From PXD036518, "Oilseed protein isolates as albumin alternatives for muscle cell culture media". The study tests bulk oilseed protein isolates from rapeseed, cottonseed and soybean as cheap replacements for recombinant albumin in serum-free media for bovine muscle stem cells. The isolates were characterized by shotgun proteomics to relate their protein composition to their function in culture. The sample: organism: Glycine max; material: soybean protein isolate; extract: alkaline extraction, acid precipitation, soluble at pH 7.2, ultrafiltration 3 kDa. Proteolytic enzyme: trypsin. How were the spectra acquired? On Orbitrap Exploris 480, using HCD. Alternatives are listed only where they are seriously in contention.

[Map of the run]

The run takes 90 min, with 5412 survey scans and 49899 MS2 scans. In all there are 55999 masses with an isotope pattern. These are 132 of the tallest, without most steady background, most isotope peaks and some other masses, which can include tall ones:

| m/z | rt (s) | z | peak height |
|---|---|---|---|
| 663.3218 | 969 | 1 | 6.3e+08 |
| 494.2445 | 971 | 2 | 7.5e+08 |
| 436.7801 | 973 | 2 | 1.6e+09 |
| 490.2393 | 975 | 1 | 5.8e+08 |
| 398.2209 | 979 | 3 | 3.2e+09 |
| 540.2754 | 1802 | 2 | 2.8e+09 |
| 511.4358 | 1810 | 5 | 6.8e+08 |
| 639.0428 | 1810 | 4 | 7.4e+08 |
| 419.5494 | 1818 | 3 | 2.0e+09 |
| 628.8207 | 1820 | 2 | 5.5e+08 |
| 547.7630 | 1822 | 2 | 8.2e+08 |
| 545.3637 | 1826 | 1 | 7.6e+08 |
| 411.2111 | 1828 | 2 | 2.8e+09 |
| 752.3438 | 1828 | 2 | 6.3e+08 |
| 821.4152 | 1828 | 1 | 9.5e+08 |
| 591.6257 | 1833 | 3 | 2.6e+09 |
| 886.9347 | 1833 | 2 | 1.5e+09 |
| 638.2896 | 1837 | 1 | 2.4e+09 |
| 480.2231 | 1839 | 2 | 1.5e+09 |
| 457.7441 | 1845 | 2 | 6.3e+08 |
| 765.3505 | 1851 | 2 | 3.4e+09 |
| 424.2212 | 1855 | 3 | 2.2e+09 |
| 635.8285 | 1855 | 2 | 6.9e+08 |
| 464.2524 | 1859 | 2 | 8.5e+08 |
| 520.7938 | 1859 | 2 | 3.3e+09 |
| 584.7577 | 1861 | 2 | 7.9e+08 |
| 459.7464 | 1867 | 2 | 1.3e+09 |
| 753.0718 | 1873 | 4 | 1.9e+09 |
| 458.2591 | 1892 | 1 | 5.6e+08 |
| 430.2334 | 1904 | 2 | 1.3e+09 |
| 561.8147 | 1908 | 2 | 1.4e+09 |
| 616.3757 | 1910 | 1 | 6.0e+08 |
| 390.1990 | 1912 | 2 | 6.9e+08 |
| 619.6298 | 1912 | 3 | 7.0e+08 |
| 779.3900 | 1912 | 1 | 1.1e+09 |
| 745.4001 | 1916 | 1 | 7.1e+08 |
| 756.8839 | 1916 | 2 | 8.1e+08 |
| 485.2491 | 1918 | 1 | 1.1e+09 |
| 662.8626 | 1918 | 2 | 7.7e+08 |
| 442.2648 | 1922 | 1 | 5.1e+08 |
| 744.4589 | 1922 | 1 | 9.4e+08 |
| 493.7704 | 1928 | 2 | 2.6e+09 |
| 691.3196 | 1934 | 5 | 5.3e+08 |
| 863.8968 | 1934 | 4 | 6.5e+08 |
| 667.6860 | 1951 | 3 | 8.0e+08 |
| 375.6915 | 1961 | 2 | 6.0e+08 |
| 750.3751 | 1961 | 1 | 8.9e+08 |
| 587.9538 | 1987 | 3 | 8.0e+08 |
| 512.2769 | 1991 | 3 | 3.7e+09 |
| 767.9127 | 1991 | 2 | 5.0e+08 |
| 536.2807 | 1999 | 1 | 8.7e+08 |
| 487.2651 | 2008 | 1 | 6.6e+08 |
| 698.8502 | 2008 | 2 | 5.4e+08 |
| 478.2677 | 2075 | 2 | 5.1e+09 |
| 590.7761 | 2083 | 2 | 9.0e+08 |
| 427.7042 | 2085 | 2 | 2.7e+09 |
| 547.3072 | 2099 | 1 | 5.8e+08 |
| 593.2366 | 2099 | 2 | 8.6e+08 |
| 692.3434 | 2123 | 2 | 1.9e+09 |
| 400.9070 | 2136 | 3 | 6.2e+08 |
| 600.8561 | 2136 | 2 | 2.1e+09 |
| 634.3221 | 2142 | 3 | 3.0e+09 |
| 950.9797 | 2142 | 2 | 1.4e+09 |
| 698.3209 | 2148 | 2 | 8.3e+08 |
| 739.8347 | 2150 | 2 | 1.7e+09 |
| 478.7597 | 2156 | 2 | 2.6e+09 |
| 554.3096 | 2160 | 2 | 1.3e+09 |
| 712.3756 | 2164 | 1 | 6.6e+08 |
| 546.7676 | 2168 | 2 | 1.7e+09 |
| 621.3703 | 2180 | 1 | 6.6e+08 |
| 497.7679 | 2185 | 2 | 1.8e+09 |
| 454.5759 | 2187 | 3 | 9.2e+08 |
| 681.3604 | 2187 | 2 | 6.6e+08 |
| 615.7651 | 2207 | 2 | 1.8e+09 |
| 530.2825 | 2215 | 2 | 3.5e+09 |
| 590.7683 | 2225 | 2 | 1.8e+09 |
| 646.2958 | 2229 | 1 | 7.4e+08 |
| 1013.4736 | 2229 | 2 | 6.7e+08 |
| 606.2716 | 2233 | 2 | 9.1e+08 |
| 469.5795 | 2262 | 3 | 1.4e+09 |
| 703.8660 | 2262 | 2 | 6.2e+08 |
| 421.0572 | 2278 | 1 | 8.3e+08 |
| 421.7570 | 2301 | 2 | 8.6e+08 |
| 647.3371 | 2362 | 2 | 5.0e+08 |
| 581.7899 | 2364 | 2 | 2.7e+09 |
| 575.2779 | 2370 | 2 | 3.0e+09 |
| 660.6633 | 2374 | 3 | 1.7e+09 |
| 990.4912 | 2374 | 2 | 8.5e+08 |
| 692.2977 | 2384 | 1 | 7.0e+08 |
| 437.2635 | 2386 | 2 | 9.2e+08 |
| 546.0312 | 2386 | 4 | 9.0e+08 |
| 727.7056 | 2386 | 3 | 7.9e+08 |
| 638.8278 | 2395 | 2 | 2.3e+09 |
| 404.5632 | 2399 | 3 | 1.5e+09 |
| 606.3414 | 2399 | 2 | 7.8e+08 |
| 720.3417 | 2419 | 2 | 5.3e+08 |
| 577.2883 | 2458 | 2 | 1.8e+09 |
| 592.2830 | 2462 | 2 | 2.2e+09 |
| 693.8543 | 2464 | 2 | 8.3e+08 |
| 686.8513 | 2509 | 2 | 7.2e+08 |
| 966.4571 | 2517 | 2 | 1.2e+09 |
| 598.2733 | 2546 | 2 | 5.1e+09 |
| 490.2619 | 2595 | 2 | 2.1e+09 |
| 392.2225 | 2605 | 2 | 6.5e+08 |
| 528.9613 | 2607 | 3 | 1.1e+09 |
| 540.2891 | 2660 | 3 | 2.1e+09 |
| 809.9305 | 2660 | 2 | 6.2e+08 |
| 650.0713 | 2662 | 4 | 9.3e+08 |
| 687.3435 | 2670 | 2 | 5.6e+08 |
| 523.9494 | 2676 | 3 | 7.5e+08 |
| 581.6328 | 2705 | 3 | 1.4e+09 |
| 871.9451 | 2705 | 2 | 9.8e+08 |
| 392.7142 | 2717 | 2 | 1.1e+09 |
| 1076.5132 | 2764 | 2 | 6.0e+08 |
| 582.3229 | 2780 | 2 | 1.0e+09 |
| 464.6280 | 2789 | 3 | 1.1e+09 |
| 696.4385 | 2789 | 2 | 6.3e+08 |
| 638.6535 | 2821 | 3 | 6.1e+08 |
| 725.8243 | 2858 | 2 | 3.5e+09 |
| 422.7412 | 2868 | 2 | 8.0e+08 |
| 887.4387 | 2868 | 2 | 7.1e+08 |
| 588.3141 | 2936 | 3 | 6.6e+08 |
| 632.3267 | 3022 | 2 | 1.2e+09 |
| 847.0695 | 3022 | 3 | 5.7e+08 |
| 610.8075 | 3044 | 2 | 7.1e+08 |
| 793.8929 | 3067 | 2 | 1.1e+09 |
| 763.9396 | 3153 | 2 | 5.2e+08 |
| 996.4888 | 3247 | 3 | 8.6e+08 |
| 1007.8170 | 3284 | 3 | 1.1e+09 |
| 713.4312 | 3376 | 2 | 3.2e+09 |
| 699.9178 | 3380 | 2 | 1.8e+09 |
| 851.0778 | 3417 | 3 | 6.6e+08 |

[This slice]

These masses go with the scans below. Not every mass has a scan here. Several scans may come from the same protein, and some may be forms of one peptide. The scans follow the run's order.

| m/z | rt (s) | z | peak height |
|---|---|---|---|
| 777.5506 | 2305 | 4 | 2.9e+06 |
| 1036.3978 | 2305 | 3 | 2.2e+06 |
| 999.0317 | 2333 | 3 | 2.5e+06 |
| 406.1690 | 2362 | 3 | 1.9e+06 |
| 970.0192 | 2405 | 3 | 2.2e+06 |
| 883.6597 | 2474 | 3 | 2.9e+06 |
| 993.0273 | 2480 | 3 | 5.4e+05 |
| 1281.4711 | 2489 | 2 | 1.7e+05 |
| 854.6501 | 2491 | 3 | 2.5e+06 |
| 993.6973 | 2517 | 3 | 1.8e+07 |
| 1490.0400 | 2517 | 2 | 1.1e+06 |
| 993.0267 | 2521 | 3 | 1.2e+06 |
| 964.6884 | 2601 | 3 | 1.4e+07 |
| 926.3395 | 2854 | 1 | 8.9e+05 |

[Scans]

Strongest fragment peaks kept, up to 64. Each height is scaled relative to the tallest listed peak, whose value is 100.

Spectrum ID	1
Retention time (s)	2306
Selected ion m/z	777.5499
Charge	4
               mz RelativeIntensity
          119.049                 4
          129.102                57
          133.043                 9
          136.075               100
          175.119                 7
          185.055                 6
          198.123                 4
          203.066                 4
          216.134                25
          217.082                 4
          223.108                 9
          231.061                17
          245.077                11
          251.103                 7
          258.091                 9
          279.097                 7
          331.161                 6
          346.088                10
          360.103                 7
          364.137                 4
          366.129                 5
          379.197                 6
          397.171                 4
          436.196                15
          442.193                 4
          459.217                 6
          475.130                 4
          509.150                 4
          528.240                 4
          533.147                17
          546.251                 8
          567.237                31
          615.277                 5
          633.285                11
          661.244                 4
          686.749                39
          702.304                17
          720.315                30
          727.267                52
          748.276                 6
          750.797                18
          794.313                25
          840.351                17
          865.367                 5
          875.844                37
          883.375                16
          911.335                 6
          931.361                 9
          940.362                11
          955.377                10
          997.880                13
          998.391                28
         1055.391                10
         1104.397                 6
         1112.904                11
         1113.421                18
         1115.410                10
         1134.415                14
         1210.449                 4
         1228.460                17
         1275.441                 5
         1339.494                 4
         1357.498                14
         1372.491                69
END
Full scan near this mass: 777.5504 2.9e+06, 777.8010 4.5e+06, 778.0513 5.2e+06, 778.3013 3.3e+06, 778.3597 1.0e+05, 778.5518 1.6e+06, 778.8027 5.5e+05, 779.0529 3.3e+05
Identified fragments: 133.043 is C(cam) immonium; 136.075 is Y immonium; 175.119 is y1+; 185.055 is SD-H2O internal; 198.123 is b2-H2O+; 203.066 is SD internal; 216.134 is b2+; 217.082 is DE-CO internal; 223.108 is SY-CO internal; 231.061 is DD internal; 245.077 is DE internal; 251.103 is SY internal; 258.091 is PC(cam) internal; 279.097 is YD internal; 331.161 is b3+; 346.088 is DDD internal; 360.103 is DDE internal; 364.137 is y5++; 366.129 is SYD internal; 379.197 is YSK internal; 436.196 is y3+; 442.193 is b8++; 459.217 is b4+; 475.130 is DDDE internal; 509.150 is YDDD internal; 528.240 is b5-H2O+; 533.147 is PC(cam)C(cam)D internal; 546.251 is b5+; 567.237 is y4+; 615.277 is b6-H2O+; 633.285 is b6+; 686.749 is y10++; 702.304 is b7-H2O+; 720.315 is b7+; 727.267 is y5+; 750.797 is y11++; 794.313 is y12++; 840.351 is y6+; 865.367 is b8-H2O+; 875.844 is y13++; 883.375 is b8+; 931.361 is y14-H2O++; 940.362 is y14++; 955.377 is y7+; 997.880 is y15++; 998.391 is y15++ 13C; 1055.391 is y16++; 1104.397 is y17-NH3++; 1112.904 is y17++; 1115.410 is y8+; 1134.415 is b19++; 1210.449 is b11-H2O+; 1228.460 is b11+; 1275.441 is y9+; 1339.494 is b12-H2O+; 1357.498 is b12+; 1372.491 is y10+
Possible peptides:
* KSDQSSSYDDDEYSKPC(cam)C(cam)DLC(cam)MC(cam)TR [99%]
Protein: Bowman-Birk type proteinase inhibitor D-II (P01064)

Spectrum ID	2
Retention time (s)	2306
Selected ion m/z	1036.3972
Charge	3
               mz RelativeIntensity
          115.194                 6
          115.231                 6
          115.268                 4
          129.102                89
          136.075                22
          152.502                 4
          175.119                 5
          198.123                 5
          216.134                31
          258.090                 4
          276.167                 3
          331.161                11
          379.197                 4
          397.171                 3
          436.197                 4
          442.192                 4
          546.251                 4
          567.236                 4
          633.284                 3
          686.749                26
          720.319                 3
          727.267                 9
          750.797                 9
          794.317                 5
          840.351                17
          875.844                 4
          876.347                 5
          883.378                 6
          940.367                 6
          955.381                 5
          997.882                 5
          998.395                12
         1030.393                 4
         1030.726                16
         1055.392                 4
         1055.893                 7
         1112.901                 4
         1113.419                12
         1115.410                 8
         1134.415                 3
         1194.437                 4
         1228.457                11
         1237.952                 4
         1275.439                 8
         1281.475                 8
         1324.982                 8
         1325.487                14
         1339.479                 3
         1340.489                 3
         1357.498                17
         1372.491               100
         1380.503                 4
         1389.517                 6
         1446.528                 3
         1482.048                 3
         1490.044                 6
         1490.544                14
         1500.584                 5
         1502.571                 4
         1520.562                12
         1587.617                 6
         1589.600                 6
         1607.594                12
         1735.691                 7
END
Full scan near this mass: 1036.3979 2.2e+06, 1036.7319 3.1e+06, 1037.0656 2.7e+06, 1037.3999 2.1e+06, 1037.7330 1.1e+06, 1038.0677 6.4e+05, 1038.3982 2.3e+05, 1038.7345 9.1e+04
The same neutral mass as scan 1, at another charge and at about the same time. Shared peaks include that scan's y10++, y11++, y12++, y13++, y14++, y15++, y16++ and y17++.
Identified fragments: 136.075 is Y immonium; 175.119 is y1+; 198.123 is b2-H2O+; 216.134 is b2+; 258.090 is PC(cam) internal; 276.167 is y2+; 331.161 is b3+; 379.197 is YSK internal; 436.197 is y3+; 442.192 is b8++; 546.251 is b5+; 567.236 is y4+; 633.284 is b6+; 686.749 is y10++; 720.319 is b7+; 727.267 is y5+; 750.797 is y11++; 794.317 is y12++; 840.351 is y6+; 875.844 is y13++; 876.347 is y13++ 13C; 883.378 is b8+; 940.367 is y14++; 955.381 is y7+; 997.882 is y15++; 1030.393 is p-H2O+++; 1030.726 is p-NH3+++; 1055.392 is y16++; 1055.893 is y16++ 13C; 1112.901 is y17++; 1115.410 is y8+; 1134.415 is b19++; 1194.437 is y18++; 1228.457 is b11+; 1237.952 is y19++; 1275.439 is y9+; 1281.475 is y20++; 1324.982 is y21++; 1325.487 is y21++ 13C; 1339.479 is b12-H2O+; 1340.489 is b12-H2O+ 13C; 1357.498 is b12+; 1372.491 is y10+; 1380.503 is y22-NH3++; 1446.528 is y23++; 1490.044 is y24++; 1490.544 is y24++ 13C; 1500.584 is y11+; 1520.562 is b13+; 1587.617 is y12+; 1607.594 is b14+; 1735.691 is b15+
Possible peptides:
* KSDQSSSYDDDEYSKPC(cam)C(cam)DLC(cam)MC(cam)TR [99%]
Protein: Bowman-Birk type proteinase inhibitor D-II (P01064)

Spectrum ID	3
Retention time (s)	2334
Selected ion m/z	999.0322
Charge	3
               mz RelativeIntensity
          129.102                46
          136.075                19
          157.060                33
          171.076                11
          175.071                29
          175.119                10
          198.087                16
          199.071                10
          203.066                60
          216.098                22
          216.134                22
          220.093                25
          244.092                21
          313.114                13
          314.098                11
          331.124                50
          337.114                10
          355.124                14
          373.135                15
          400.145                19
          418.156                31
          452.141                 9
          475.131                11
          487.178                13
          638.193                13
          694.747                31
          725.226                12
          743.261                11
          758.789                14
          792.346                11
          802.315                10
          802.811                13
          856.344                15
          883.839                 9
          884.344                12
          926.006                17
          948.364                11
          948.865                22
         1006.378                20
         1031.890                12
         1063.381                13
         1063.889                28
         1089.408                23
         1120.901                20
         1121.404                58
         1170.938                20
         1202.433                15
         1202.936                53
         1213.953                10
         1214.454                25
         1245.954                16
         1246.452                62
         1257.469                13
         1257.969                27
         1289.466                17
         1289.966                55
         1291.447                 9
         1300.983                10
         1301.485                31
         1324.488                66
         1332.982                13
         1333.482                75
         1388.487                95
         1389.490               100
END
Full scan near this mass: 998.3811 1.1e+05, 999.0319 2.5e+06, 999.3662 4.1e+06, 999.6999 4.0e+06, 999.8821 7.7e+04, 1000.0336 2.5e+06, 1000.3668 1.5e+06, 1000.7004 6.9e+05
Against scan 2, the neutral mass is about 112.10 Da lighter. Shared peaks include scan 2's y1+. Shifted by that mass, divided by the ion's charge: scan 2's y11+ to 1388.487 (y10+ here), y11++ to 694.747 (y10++ here).
Identified fragments: 136.075 is Y immonium; 175.071 is a2+; 175.119 is y1+; 203.066 is b2+; 313.114 is b3-H2O+; 314.098 is b3-NH3+; 331.124 is b3+; 400.145 is b4-H2O+; 418.156 is b4+; 475.131 is DDDE internal; 487.178 is b5-H2O+; 694.747 is y10++; 743.261 is y5+; 758.789 is y11++; 792.346 is y6-CH4SO+; 802.315 is y12++; 802.811 is y12++ 13C; 856.344 is y6+; 883.839 is y13++; 884.344 is y13++ 13C; 948.364 is y14++; 948.865 is y14++ 13C; 1063.381 is y16++; 1063.889 is y16++ 13C; 1120.901 is y17++; 1202.433 is y18++; 1213.953 is y19-CH4SO++; 1214.454 is y19-CH4SO++ 13C; 1245.954 is y19++; 1257.469 is y20-CH4SO++; 1257.969 is y20-CH4SO++ 13C; 1289.466 is y20++; 1300.983 is y21-CH4SO++; 1324.488 is y10-CH4SO+; 1332.982 is y21++; 1388.487 is y10+; 1389.490 is y10+ 13C
Possible peptides:
* SDQSSSYDDDEYSKPC(cam)C(cam)DLC(cam)M(ox)C(cam)TR [99%]
Protein: Bowman-Birk type proteinase inhibitor D-II (P01064)

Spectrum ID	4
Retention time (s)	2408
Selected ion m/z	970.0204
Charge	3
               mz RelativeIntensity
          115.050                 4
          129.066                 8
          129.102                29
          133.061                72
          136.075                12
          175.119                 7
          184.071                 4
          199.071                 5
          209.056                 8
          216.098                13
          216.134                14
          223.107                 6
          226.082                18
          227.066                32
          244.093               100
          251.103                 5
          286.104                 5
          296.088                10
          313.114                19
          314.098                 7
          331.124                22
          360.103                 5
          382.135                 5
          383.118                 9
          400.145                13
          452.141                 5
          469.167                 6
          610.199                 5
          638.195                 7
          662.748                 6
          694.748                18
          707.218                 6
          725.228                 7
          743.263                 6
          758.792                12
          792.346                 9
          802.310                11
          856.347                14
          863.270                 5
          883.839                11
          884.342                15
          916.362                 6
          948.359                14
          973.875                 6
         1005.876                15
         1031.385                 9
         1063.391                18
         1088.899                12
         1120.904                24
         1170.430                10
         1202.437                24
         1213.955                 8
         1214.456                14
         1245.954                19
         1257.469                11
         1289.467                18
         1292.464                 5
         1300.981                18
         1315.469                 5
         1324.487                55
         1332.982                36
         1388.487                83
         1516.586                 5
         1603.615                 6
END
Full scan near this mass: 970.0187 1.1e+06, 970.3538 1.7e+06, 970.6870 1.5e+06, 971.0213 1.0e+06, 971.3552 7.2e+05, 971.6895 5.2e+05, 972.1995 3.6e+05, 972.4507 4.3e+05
Compared with scan 3, this peptide measures about 87.04 Da lighter. Recurring here: scan 3's y13++, y14++, y16++, y17++, y18++, y19++, y20++ and y21++. Shifted by that mass: scan 3's b3+ to 244.093 (b2+ here), b4+ to 331.124 (b3+ here).
Identified fragments: 136.075 is Y immonium; 175.119 is y1+; 216.098 is a2+; 216.134 is SK internal; 223.107 is SY-CO internal; 226.082 is b2-H2O+; 227.066 is b2-NH3+; 244.093 is b2+; 251.103 is SY internal; 313.114 is b3-H2O+; 314.098 is b3-NH3+; 331.124 is b3+; 360.103 is DDE internal; 400.145 is b4-H2O+; 662.748 is y10-CH4SO++; 694.748 is y10++; 743.263 is y5+; 758.792 is y11++; 792.346 is y6-CH4SO+; 802.310 is y12++; 856.347 is y6+; 883.839 is y13++; 884.342 is y13++ 13C; 916.362 is y14-CH4SO++; 948.359 is y14++; 973.875 is y15-CH4SO++; 1005.876 is y15++; 1031.385 is y16-CH4SO++; 1063.391 is y16++; 1088.899 is y17-CH4SO++; 1120.904 is y17++; 1170.430 is y18-CH4SO++; 1202.437 is y18++; 1213.955 is y19-CH4SO++; 1214.456 is y19-CH4SO++ 13C; 1245.954 is y19++; 1257.469 is y20-CH4SO++; 1289.467 is y20++; 1300.981 is y21-CH4SO++; 1324.487 is y10-CH4SO+; 1332.982 is y21++; 1388.487 is y10+; 1516.586 is y11+; 1603.615 is y12+
Possible peptides:
* DQSSSYDDDEYSKPC(cam)C(cam)DLC(cam)M(ox)C(cam)TR [99%]
Protein: Bowman-Birk type proteinase inhibitor D-II (P01064)

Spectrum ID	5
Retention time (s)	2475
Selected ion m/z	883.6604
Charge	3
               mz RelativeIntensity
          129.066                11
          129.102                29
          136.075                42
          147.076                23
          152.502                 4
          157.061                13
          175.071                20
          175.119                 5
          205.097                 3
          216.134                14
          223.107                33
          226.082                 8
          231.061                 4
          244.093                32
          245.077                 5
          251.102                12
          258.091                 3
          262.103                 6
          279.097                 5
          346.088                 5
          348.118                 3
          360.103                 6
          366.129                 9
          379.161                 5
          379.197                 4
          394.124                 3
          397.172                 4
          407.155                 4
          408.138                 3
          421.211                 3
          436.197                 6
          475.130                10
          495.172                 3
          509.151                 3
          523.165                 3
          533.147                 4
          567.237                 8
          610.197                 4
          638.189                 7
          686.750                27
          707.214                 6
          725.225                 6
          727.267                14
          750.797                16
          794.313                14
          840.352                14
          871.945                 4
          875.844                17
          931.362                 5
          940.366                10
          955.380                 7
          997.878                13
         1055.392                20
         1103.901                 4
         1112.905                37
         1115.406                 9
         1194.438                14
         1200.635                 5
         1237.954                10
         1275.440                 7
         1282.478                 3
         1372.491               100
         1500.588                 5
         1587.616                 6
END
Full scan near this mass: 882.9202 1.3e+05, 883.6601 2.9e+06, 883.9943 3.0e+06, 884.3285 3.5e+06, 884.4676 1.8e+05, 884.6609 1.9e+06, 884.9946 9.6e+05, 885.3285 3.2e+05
Against scan 2, this peptide measures about 458.21 Da lighter. Shared peaks include that scan's y12+, y12++, y13++, y14++, y15++, y16++, y17++ and y18++. Shifted by that mass: that scan's b6+ to 175.071 (b2+ here), b7+ to 262.103 (b3+ here).
Identified fragments: 136.075 is Y immonium; 147.076 is a2+; 157.061 is b2-H2O+; 175.071 is b2+; 175.119 is y1+; 216.134 is SK internal; 223.107 is SY-CO internal; 231.061 is DD internal; 244.093 is b3-H2O+; 245.077 is DE internal; 251.102 is SY internal; 258.091 is PC(cam) internal; 262.103 is b3+; 279.097 is YD internal; 346.088 is DDD internal; 348.118 is SYD-H2O internal; 360.103 is DDE internal; 366.129 is SYD internal; 379.197 is YSK internal; 394.124 is YDD internal; 407.155 is b4-H2O+; 408.138 is DEY internal; 436.197 is y3+; 475.130 is DDDE internal; 495.172 is DEYS internal; 509.151 is YDDD internal; 523.165 is DDEY internal; 533.147 is PC(cam)C(cam)D internal; 567.237 is y4+; 686.750 is y10++; 727.267 is y5+; 750.797 is y11++; 794.313 is y12++; 840.352 is y6+; 875.844 is y13++; 931.362 is y14-H2O++; 940.366 is y14++; 955.380 is y7+; 997.878 is y15++; 1055.392 is y16++; 1103.901 is y17-H2O++; 1112.905 is y17++; 1115.406 is y8+; 1194.438 is y18++; 1275.440 is y9+; 1372.491 is y10+; 1500.588 is y11+; 1587.616 is y12+
Possible peptides:
* SSSYDDDEYSKPC(cam)C(cam)DLC(cam)MC(cam)TR [99%]
Protein: Bowman-Birk type proteinase inhibitor D-II (P01064)

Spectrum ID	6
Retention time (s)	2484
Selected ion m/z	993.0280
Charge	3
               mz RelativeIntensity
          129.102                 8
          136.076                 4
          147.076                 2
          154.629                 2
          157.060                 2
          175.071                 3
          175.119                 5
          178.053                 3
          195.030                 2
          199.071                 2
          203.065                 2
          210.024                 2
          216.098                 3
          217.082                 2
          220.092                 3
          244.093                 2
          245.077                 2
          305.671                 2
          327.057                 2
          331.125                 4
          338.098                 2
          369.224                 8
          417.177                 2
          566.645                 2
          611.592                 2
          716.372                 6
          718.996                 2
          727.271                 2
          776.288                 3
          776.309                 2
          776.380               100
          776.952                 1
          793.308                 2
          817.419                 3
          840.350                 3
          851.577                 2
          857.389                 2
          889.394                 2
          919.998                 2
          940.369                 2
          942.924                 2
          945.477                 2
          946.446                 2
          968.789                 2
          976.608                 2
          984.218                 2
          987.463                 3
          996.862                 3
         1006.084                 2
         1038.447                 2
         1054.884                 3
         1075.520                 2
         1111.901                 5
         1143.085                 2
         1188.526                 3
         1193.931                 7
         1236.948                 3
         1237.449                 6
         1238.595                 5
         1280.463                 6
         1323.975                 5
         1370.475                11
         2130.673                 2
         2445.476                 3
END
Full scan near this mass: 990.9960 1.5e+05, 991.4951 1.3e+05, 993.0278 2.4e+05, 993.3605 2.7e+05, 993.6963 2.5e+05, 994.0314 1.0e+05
Identified fragments: 136.076 is Y immonium; 175.071 is a2+; 175.119 is y1+; 203.065 is b2+; 331.125 is b3+; 793.308 is y12++; 996.862 is y15++; 1111.901 is y17++; 1236.948 is y19++; 1237.449 is y19++ 13C; 1280.463 is b21++; 1323.975 is y21++; 1370.475 is y10+
Possible peptides:
* SDQSSSYDDDEYSKPC(cam)C(cam)DLC(cam)M(ox)C(cam)T(-h2o)R [20%]
* SDQSSSYDDDEYSKPC(cam)C(cam)D(-h2o)LC(cam)M(ox)C(cam)TR [10%]
Protein: Bowman-Birk type proteinase inhibitor D-II (P01064), if the peptide is right

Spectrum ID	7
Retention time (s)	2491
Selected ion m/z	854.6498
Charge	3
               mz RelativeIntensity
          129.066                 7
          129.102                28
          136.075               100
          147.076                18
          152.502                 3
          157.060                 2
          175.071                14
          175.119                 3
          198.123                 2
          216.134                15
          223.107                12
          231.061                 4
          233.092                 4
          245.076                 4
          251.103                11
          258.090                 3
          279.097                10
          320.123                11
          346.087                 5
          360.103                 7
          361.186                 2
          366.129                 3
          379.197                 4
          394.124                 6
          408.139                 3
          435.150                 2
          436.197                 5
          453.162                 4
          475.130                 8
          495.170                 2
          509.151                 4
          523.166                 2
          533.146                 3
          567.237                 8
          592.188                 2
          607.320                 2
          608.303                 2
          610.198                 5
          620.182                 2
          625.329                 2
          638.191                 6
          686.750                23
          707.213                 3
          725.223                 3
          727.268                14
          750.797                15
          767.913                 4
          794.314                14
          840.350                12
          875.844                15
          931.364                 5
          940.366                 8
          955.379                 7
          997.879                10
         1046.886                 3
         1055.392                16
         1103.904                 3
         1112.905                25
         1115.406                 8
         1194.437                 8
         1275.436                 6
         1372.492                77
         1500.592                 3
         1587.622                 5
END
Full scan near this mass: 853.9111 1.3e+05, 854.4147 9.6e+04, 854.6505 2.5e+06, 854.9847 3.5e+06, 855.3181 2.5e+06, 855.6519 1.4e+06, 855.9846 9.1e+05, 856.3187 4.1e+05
Compared with scan 5, the neutral mass is about 87.03 Da lighter. Recurring here: that scan's y11++, y12+, y12++, y13++, y14++, y15++, y16++ and y17++.
Identified fragments: 136.075 is Y immonium; 147.076 is a2+; 157.060 is b2-H2O+; 175.071 is b2+; 175.119 is y1+; 198.123 is SK-H2O internal; 216.134 is SK internal; 223.107 is SY-CO internal; 231.061 is DD internal; 233.092 is SY-H2O internal; 245.076 is DE internal; 251.103 is SY internal; 258.090 is PC(cam) internal; 279.097 is YD internal; 320.123 is b3-H2O+; 346.087 is DDD internal; 360.103 is DDE internal; 361.186 is YSK-H2O internal; 366.129 is SYD internal; 379.197 is YSK internal; 394.124 is YDD internal; 408.139 is DEY internal; 435.150 is b4-H2O+; 436.197 is y3+; 453.162 is b4+; 475.130 is DDDE internal; 495.170 is DEYS internal; 509.151 is YDDD internal; 523.166 is DDEY internal; 533.146 is PC(cam)C(cam)D internal; 567.237 is y4+; 686.750 is y10++; 727.268 is y5+; 750.797 is y11++; 794.314 is y12++; 840.350 is y6+; 875.844 is y13++; 931.364 is y14-H2O++; 940.366 is y14++; 955.379 is y7+; 997.879 is y15++; 1046.886 is y16-NH3++; 1055.392 is y16++; 1103.904 is y17-H2O++; 1112.905 is y17++; 1115.406 is y8+; 1275.436 is y9+; 1372.492 is y10+; 1500.592 is y11+; 1587.622 is y12+
Possible peptides:
* SSYDDDEYSKPC(cam)C(cam)DLC(cam)MC(cam)TR [99%]
Protein: Bowman-Birk type proteinase inhibitor D-II (P01064)

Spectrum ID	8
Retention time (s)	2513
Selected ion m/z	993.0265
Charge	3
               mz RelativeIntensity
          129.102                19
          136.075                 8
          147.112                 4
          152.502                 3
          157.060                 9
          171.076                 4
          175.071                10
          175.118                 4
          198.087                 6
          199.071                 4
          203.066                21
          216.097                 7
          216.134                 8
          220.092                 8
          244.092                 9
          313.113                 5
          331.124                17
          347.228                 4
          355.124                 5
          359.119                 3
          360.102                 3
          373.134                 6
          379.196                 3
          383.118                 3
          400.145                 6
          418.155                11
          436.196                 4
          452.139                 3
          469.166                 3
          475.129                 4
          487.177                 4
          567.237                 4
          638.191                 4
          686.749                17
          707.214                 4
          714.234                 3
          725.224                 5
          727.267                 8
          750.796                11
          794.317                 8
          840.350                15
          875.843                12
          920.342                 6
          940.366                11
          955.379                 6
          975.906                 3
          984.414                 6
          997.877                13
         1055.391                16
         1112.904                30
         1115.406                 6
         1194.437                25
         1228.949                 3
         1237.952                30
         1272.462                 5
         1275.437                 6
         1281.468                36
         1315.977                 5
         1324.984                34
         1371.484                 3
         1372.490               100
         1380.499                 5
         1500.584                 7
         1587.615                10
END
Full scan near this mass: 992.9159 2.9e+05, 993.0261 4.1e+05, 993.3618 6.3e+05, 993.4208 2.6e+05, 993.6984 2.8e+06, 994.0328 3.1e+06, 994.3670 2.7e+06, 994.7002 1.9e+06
Identified fragments: none
Possible peptides: not identified

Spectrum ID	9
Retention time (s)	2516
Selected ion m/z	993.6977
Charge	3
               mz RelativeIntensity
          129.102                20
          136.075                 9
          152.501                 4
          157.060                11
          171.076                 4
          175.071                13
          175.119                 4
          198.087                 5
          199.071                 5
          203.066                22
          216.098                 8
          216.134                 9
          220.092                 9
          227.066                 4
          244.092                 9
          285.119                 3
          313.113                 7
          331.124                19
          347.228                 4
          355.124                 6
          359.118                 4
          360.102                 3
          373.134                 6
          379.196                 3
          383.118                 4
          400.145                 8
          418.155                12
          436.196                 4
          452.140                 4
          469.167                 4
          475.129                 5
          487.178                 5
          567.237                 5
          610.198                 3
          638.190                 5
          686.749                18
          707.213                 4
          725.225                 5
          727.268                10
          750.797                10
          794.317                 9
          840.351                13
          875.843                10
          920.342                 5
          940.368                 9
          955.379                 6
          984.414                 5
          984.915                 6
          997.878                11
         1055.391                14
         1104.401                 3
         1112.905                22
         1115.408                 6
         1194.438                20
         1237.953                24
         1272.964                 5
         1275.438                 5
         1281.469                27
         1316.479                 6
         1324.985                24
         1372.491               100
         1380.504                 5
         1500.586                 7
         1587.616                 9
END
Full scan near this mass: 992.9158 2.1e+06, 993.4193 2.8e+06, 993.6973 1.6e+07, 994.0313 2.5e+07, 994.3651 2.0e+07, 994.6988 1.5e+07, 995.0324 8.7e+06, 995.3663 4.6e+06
Against scan 3, this peptide measures about 16.00 Da lighter. The peaks in common include that scan's b2+, b3+, b4+ and y1+. Shifted by that mass, divided by the ion's charge: that scan's y5+ to 727.268, y6+ to 840.351, y10+ to 1372.491, y10++ to 686.749, y11++ to 750.797.
Identified fragments: 136.075 is Y immonium; 175.071 is a2+; 175.119 is y1+; 198.087 is QS-H2O internal; 203.066 is b2+; 216.098 is QS internal; 216.134 is SK internal; 244.092 is DQ internal; 313.113 is b3-H2O+; 331.124 is b3+; 360.102 is DDE internal; 379.196 is YSK internal; 400.145 is b4-H2O+; 418.155 is b4+; 436.196 is y3+; 475.129 is DDDE internal; 487.178 is b5-H2O+; 567.237 is y4+; 686.749 is y10++; 727.268 is y5+; 750.797 is y11++; 794.317 is y12++; 840.351 is y6+; 875.843 is y13++; 940.368 is y14++; 955.379 is y7+; 997.878 is y15++; 1055.391 is y16++; 1104.401 is y17-NH3++; 1112.905 is y17++; 1115.408 is y8+; 1194.438 is y18++; 1237.953 is y19++; 1272.964 is y20-NH3++; 1275.438 is y9+; 1281.469 is y20++; 1316.479 is y21-NH3++; 1324.985 is y21++; 1372.491 is y10+; 1380.504 is y22-NH3++; 1500.586 is y11+; 1587.616 is y12+
Possible peptides:
* SDQSSSYDDDEYSKPC(cam)C(cam)DLC(cam)MC(cam)TR [99%]
Protein: Bowman-Birk type proteinase inhibitor D-II (P01064)

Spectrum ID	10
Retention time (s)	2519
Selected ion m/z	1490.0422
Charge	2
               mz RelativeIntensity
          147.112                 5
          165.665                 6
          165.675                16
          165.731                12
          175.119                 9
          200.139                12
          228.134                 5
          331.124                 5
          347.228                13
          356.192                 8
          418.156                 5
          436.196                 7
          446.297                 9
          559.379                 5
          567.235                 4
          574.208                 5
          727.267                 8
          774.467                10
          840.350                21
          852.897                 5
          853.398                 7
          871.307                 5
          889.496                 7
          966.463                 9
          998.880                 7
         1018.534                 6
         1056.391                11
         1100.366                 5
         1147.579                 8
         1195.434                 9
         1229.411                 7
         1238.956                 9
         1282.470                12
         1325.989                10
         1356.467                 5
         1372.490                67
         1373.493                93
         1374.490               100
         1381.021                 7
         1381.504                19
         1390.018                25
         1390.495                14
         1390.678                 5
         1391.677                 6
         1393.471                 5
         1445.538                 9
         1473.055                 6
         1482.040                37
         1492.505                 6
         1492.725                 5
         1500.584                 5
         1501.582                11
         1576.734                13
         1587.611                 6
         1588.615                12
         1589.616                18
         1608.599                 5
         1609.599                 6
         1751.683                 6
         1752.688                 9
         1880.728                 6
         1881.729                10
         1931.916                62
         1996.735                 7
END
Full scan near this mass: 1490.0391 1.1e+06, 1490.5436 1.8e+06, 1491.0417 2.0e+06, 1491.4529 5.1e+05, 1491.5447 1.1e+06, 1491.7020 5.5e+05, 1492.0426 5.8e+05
Same neutral mass as scan 9, in a different charge state and at about the same time. Shared peaks include scan 9's y1+, y3+, y4+, y5+, y6+, y10+, y11+ and y12+.
Identified fragments: 175.119 is y1+; 331.124 is b3+; 418.156 is b4+; 436.196 is y3+; 567.235 is y4+; 574.208 is b6-H2O+; 727.267 is y5+; 840.350 is y6+; 1100.366 is b10+; 1229.411 is b11+; 1372.490 is y10+; 1373.493 is y10+ 13C; 1374.490 is y10+ 13C2; 1500.584 is y11+; 1587.611 is y12+; 1588.615 is y12+ 13C; 1589.616 is y12+ 13C2
Possible peptides:
* SDQSSSYDDDEYSKPC(cam)C(cam)DLC(cam)MC(cam)TR [99%]
Protein: Bowman-Birk type proteinase inhibitor D-II (P01064)

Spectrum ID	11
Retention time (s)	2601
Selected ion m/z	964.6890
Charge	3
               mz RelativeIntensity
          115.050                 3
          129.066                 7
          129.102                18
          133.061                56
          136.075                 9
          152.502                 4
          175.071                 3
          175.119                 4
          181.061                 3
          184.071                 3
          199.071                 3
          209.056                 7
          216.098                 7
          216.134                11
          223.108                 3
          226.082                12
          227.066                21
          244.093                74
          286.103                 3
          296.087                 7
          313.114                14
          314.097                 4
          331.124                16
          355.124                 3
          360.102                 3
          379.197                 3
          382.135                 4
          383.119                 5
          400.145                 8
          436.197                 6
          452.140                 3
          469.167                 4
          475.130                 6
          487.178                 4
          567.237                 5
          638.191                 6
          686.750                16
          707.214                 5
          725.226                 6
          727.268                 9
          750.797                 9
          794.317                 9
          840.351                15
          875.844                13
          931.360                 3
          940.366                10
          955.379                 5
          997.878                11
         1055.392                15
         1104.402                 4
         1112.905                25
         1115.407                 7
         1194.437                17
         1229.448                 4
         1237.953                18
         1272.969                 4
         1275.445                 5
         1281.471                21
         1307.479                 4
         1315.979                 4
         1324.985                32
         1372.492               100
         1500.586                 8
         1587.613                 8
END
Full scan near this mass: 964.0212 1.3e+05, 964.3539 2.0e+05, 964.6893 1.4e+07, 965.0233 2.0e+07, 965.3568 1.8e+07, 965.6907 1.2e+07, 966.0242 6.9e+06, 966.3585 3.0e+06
Against scan 4, the neutral mass is about 15.99 Da lighter. Shared peaks include that scan's b2+, b3+ and y1+. Shifted by that mass, divided by the ion's charge: scan 4's y5+ to 727.268, y6+ to 840.351, y10+ to 1372.492, y10++ to 686.750, y11+ to 1500.586.
Identified fragments: 136.075 is Y immonium; 175.071 is SS internal; 175.119 is y1+; 216.098 is a2+; 216.134 is SK internal; 226.082 is b2-H2O+; 227.066 is b2-NH3+; 244.093 is b2+; 313.114 is b3-H2O+; 314.097 is b3-NH3+; 331.124 is b3+; 360.102 is DDE internal; 379.197 is YSK internal; 400.145 is b4-H2O+; 436.197 is y3+; 475.130 is DDDE internal; 487.178 is b5-H2O+; 567.237 is y4+; 686.750 is y10++; 727.268 is y5+; 750.797 is y11++; 794.317 is y12++; 840.351 is y6+; 875.844 is y13++; 931.360 is y14-H2O++; 940.366 is y14++; 955.379 is y7+; 997.878 is y15++; 1055.392 is y16++; 1104.402 is y17-NH3++; 1112.905 is y17++; 1115.407 is y8+; 1194.437 is y18++; 1229.448 is y19-NH3++; 1237.953 is y19++; 1275.445 is y9+; 1281.471 is y20++; 1315.979 is y21-H2O++; 1324.985 is y21++; 1372.492 is y10+; 1500.586 is y11+; 1587.613 is y12+
Possible peptides:
* DQSSSYDDDEYSKPC(cam)C(cam)DLC(cam)MC(cam)TR [99%]
Protein: Bowman-Birk type proteinase inhibitor D-II (P01064)

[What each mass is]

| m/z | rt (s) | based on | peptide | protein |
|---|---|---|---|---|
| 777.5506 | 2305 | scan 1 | KSDQSSSYDDDEYSKPC(cam)C(cam)DLC(cam)MC(cam)TR | Bowman-Birk type proteinase inhibitor D-II (P01064) |
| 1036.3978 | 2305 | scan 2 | KSDQSSSYDDDEYSKPC(cam)C(cam)DLC(cam)MC(cam)TR | Bowman-Birk type proteinase inhibitor D-II (P01064) |
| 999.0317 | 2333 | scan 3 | SDQSSSYDDDEYSKPC(cam)C(cam)DLC(cam)M(ox)C(cam)TR | Bowman-Birk type proteinase inhibitor D-II (P01064) |
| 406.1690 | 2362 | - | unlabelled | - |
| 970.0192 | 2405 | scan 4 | DQSSSYDDDEYSKPC(cam)C(cam)DLC(cam)M(ox)C(cam)TR | Bowman-Birk type proteinase inhibitor D-II (P01064) |
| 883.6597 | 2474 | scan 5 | SSSYDDDEYSKPC(cam)C(cam)DLC(cam)MC(cam)TR | Bowman-Birk type proteinase inhibitor D-II (P01064) |
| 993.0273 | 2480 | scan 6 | SDQSSSYDDDEYSKPC(cam)C(cam)DLC(cam)M(ox)C(cam)T(-h2o)R (only a guess) | Bowman-Birk type proteinase inhibitor D-II (P01064), if the peptide is right |
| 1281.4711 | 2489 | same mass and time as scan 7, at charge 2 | SSYDDDEYSKPC(cam)C(cam)DLC(cam)MC(cam)TR | Bowman-Birk type proteinase inhibitor D-II (P01064) |
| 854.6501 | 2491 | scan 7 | SSYDDDEYSKPC(cam)C(cam)DLC(cam)MC(cam)TR | Bowman-Birk type proteinase inhibitor D-II (P01064) |
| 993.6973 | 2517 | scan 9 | SDQSSSYDDDEYSKPC(cam)C(cam)DLC(cam)MC(cam)TR | Bowman-Birk type proteinase inhibitor D-II (P01064) |
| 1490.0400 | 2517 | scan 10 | SDQSSSYDDDEYSKPC(cam)C(cam)DLC(cam)MC(cam)TR | Bowman-Birk type proteinase inhibitor D-II (P01064) |
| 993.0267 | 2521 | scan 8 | unlabelled | - |
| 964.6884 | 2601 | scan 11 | DQSSSYDDDEYSKPC(cam)C(cam)DLC(cam)MC(cam)TR | Bowman-Birk type proteinase inhibitor D-II (P01064) |
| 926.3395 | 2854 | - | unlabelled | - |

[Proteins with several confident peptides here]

- Scans 1, 2, 3, 4, 5, 7, 9, 10 and 11: 5 peptides of Bowman-Birk type proteinase inhibitor D-II (P01064). These scans cover residues 8-32 of its 83 residues. Scan 6 may belong here too.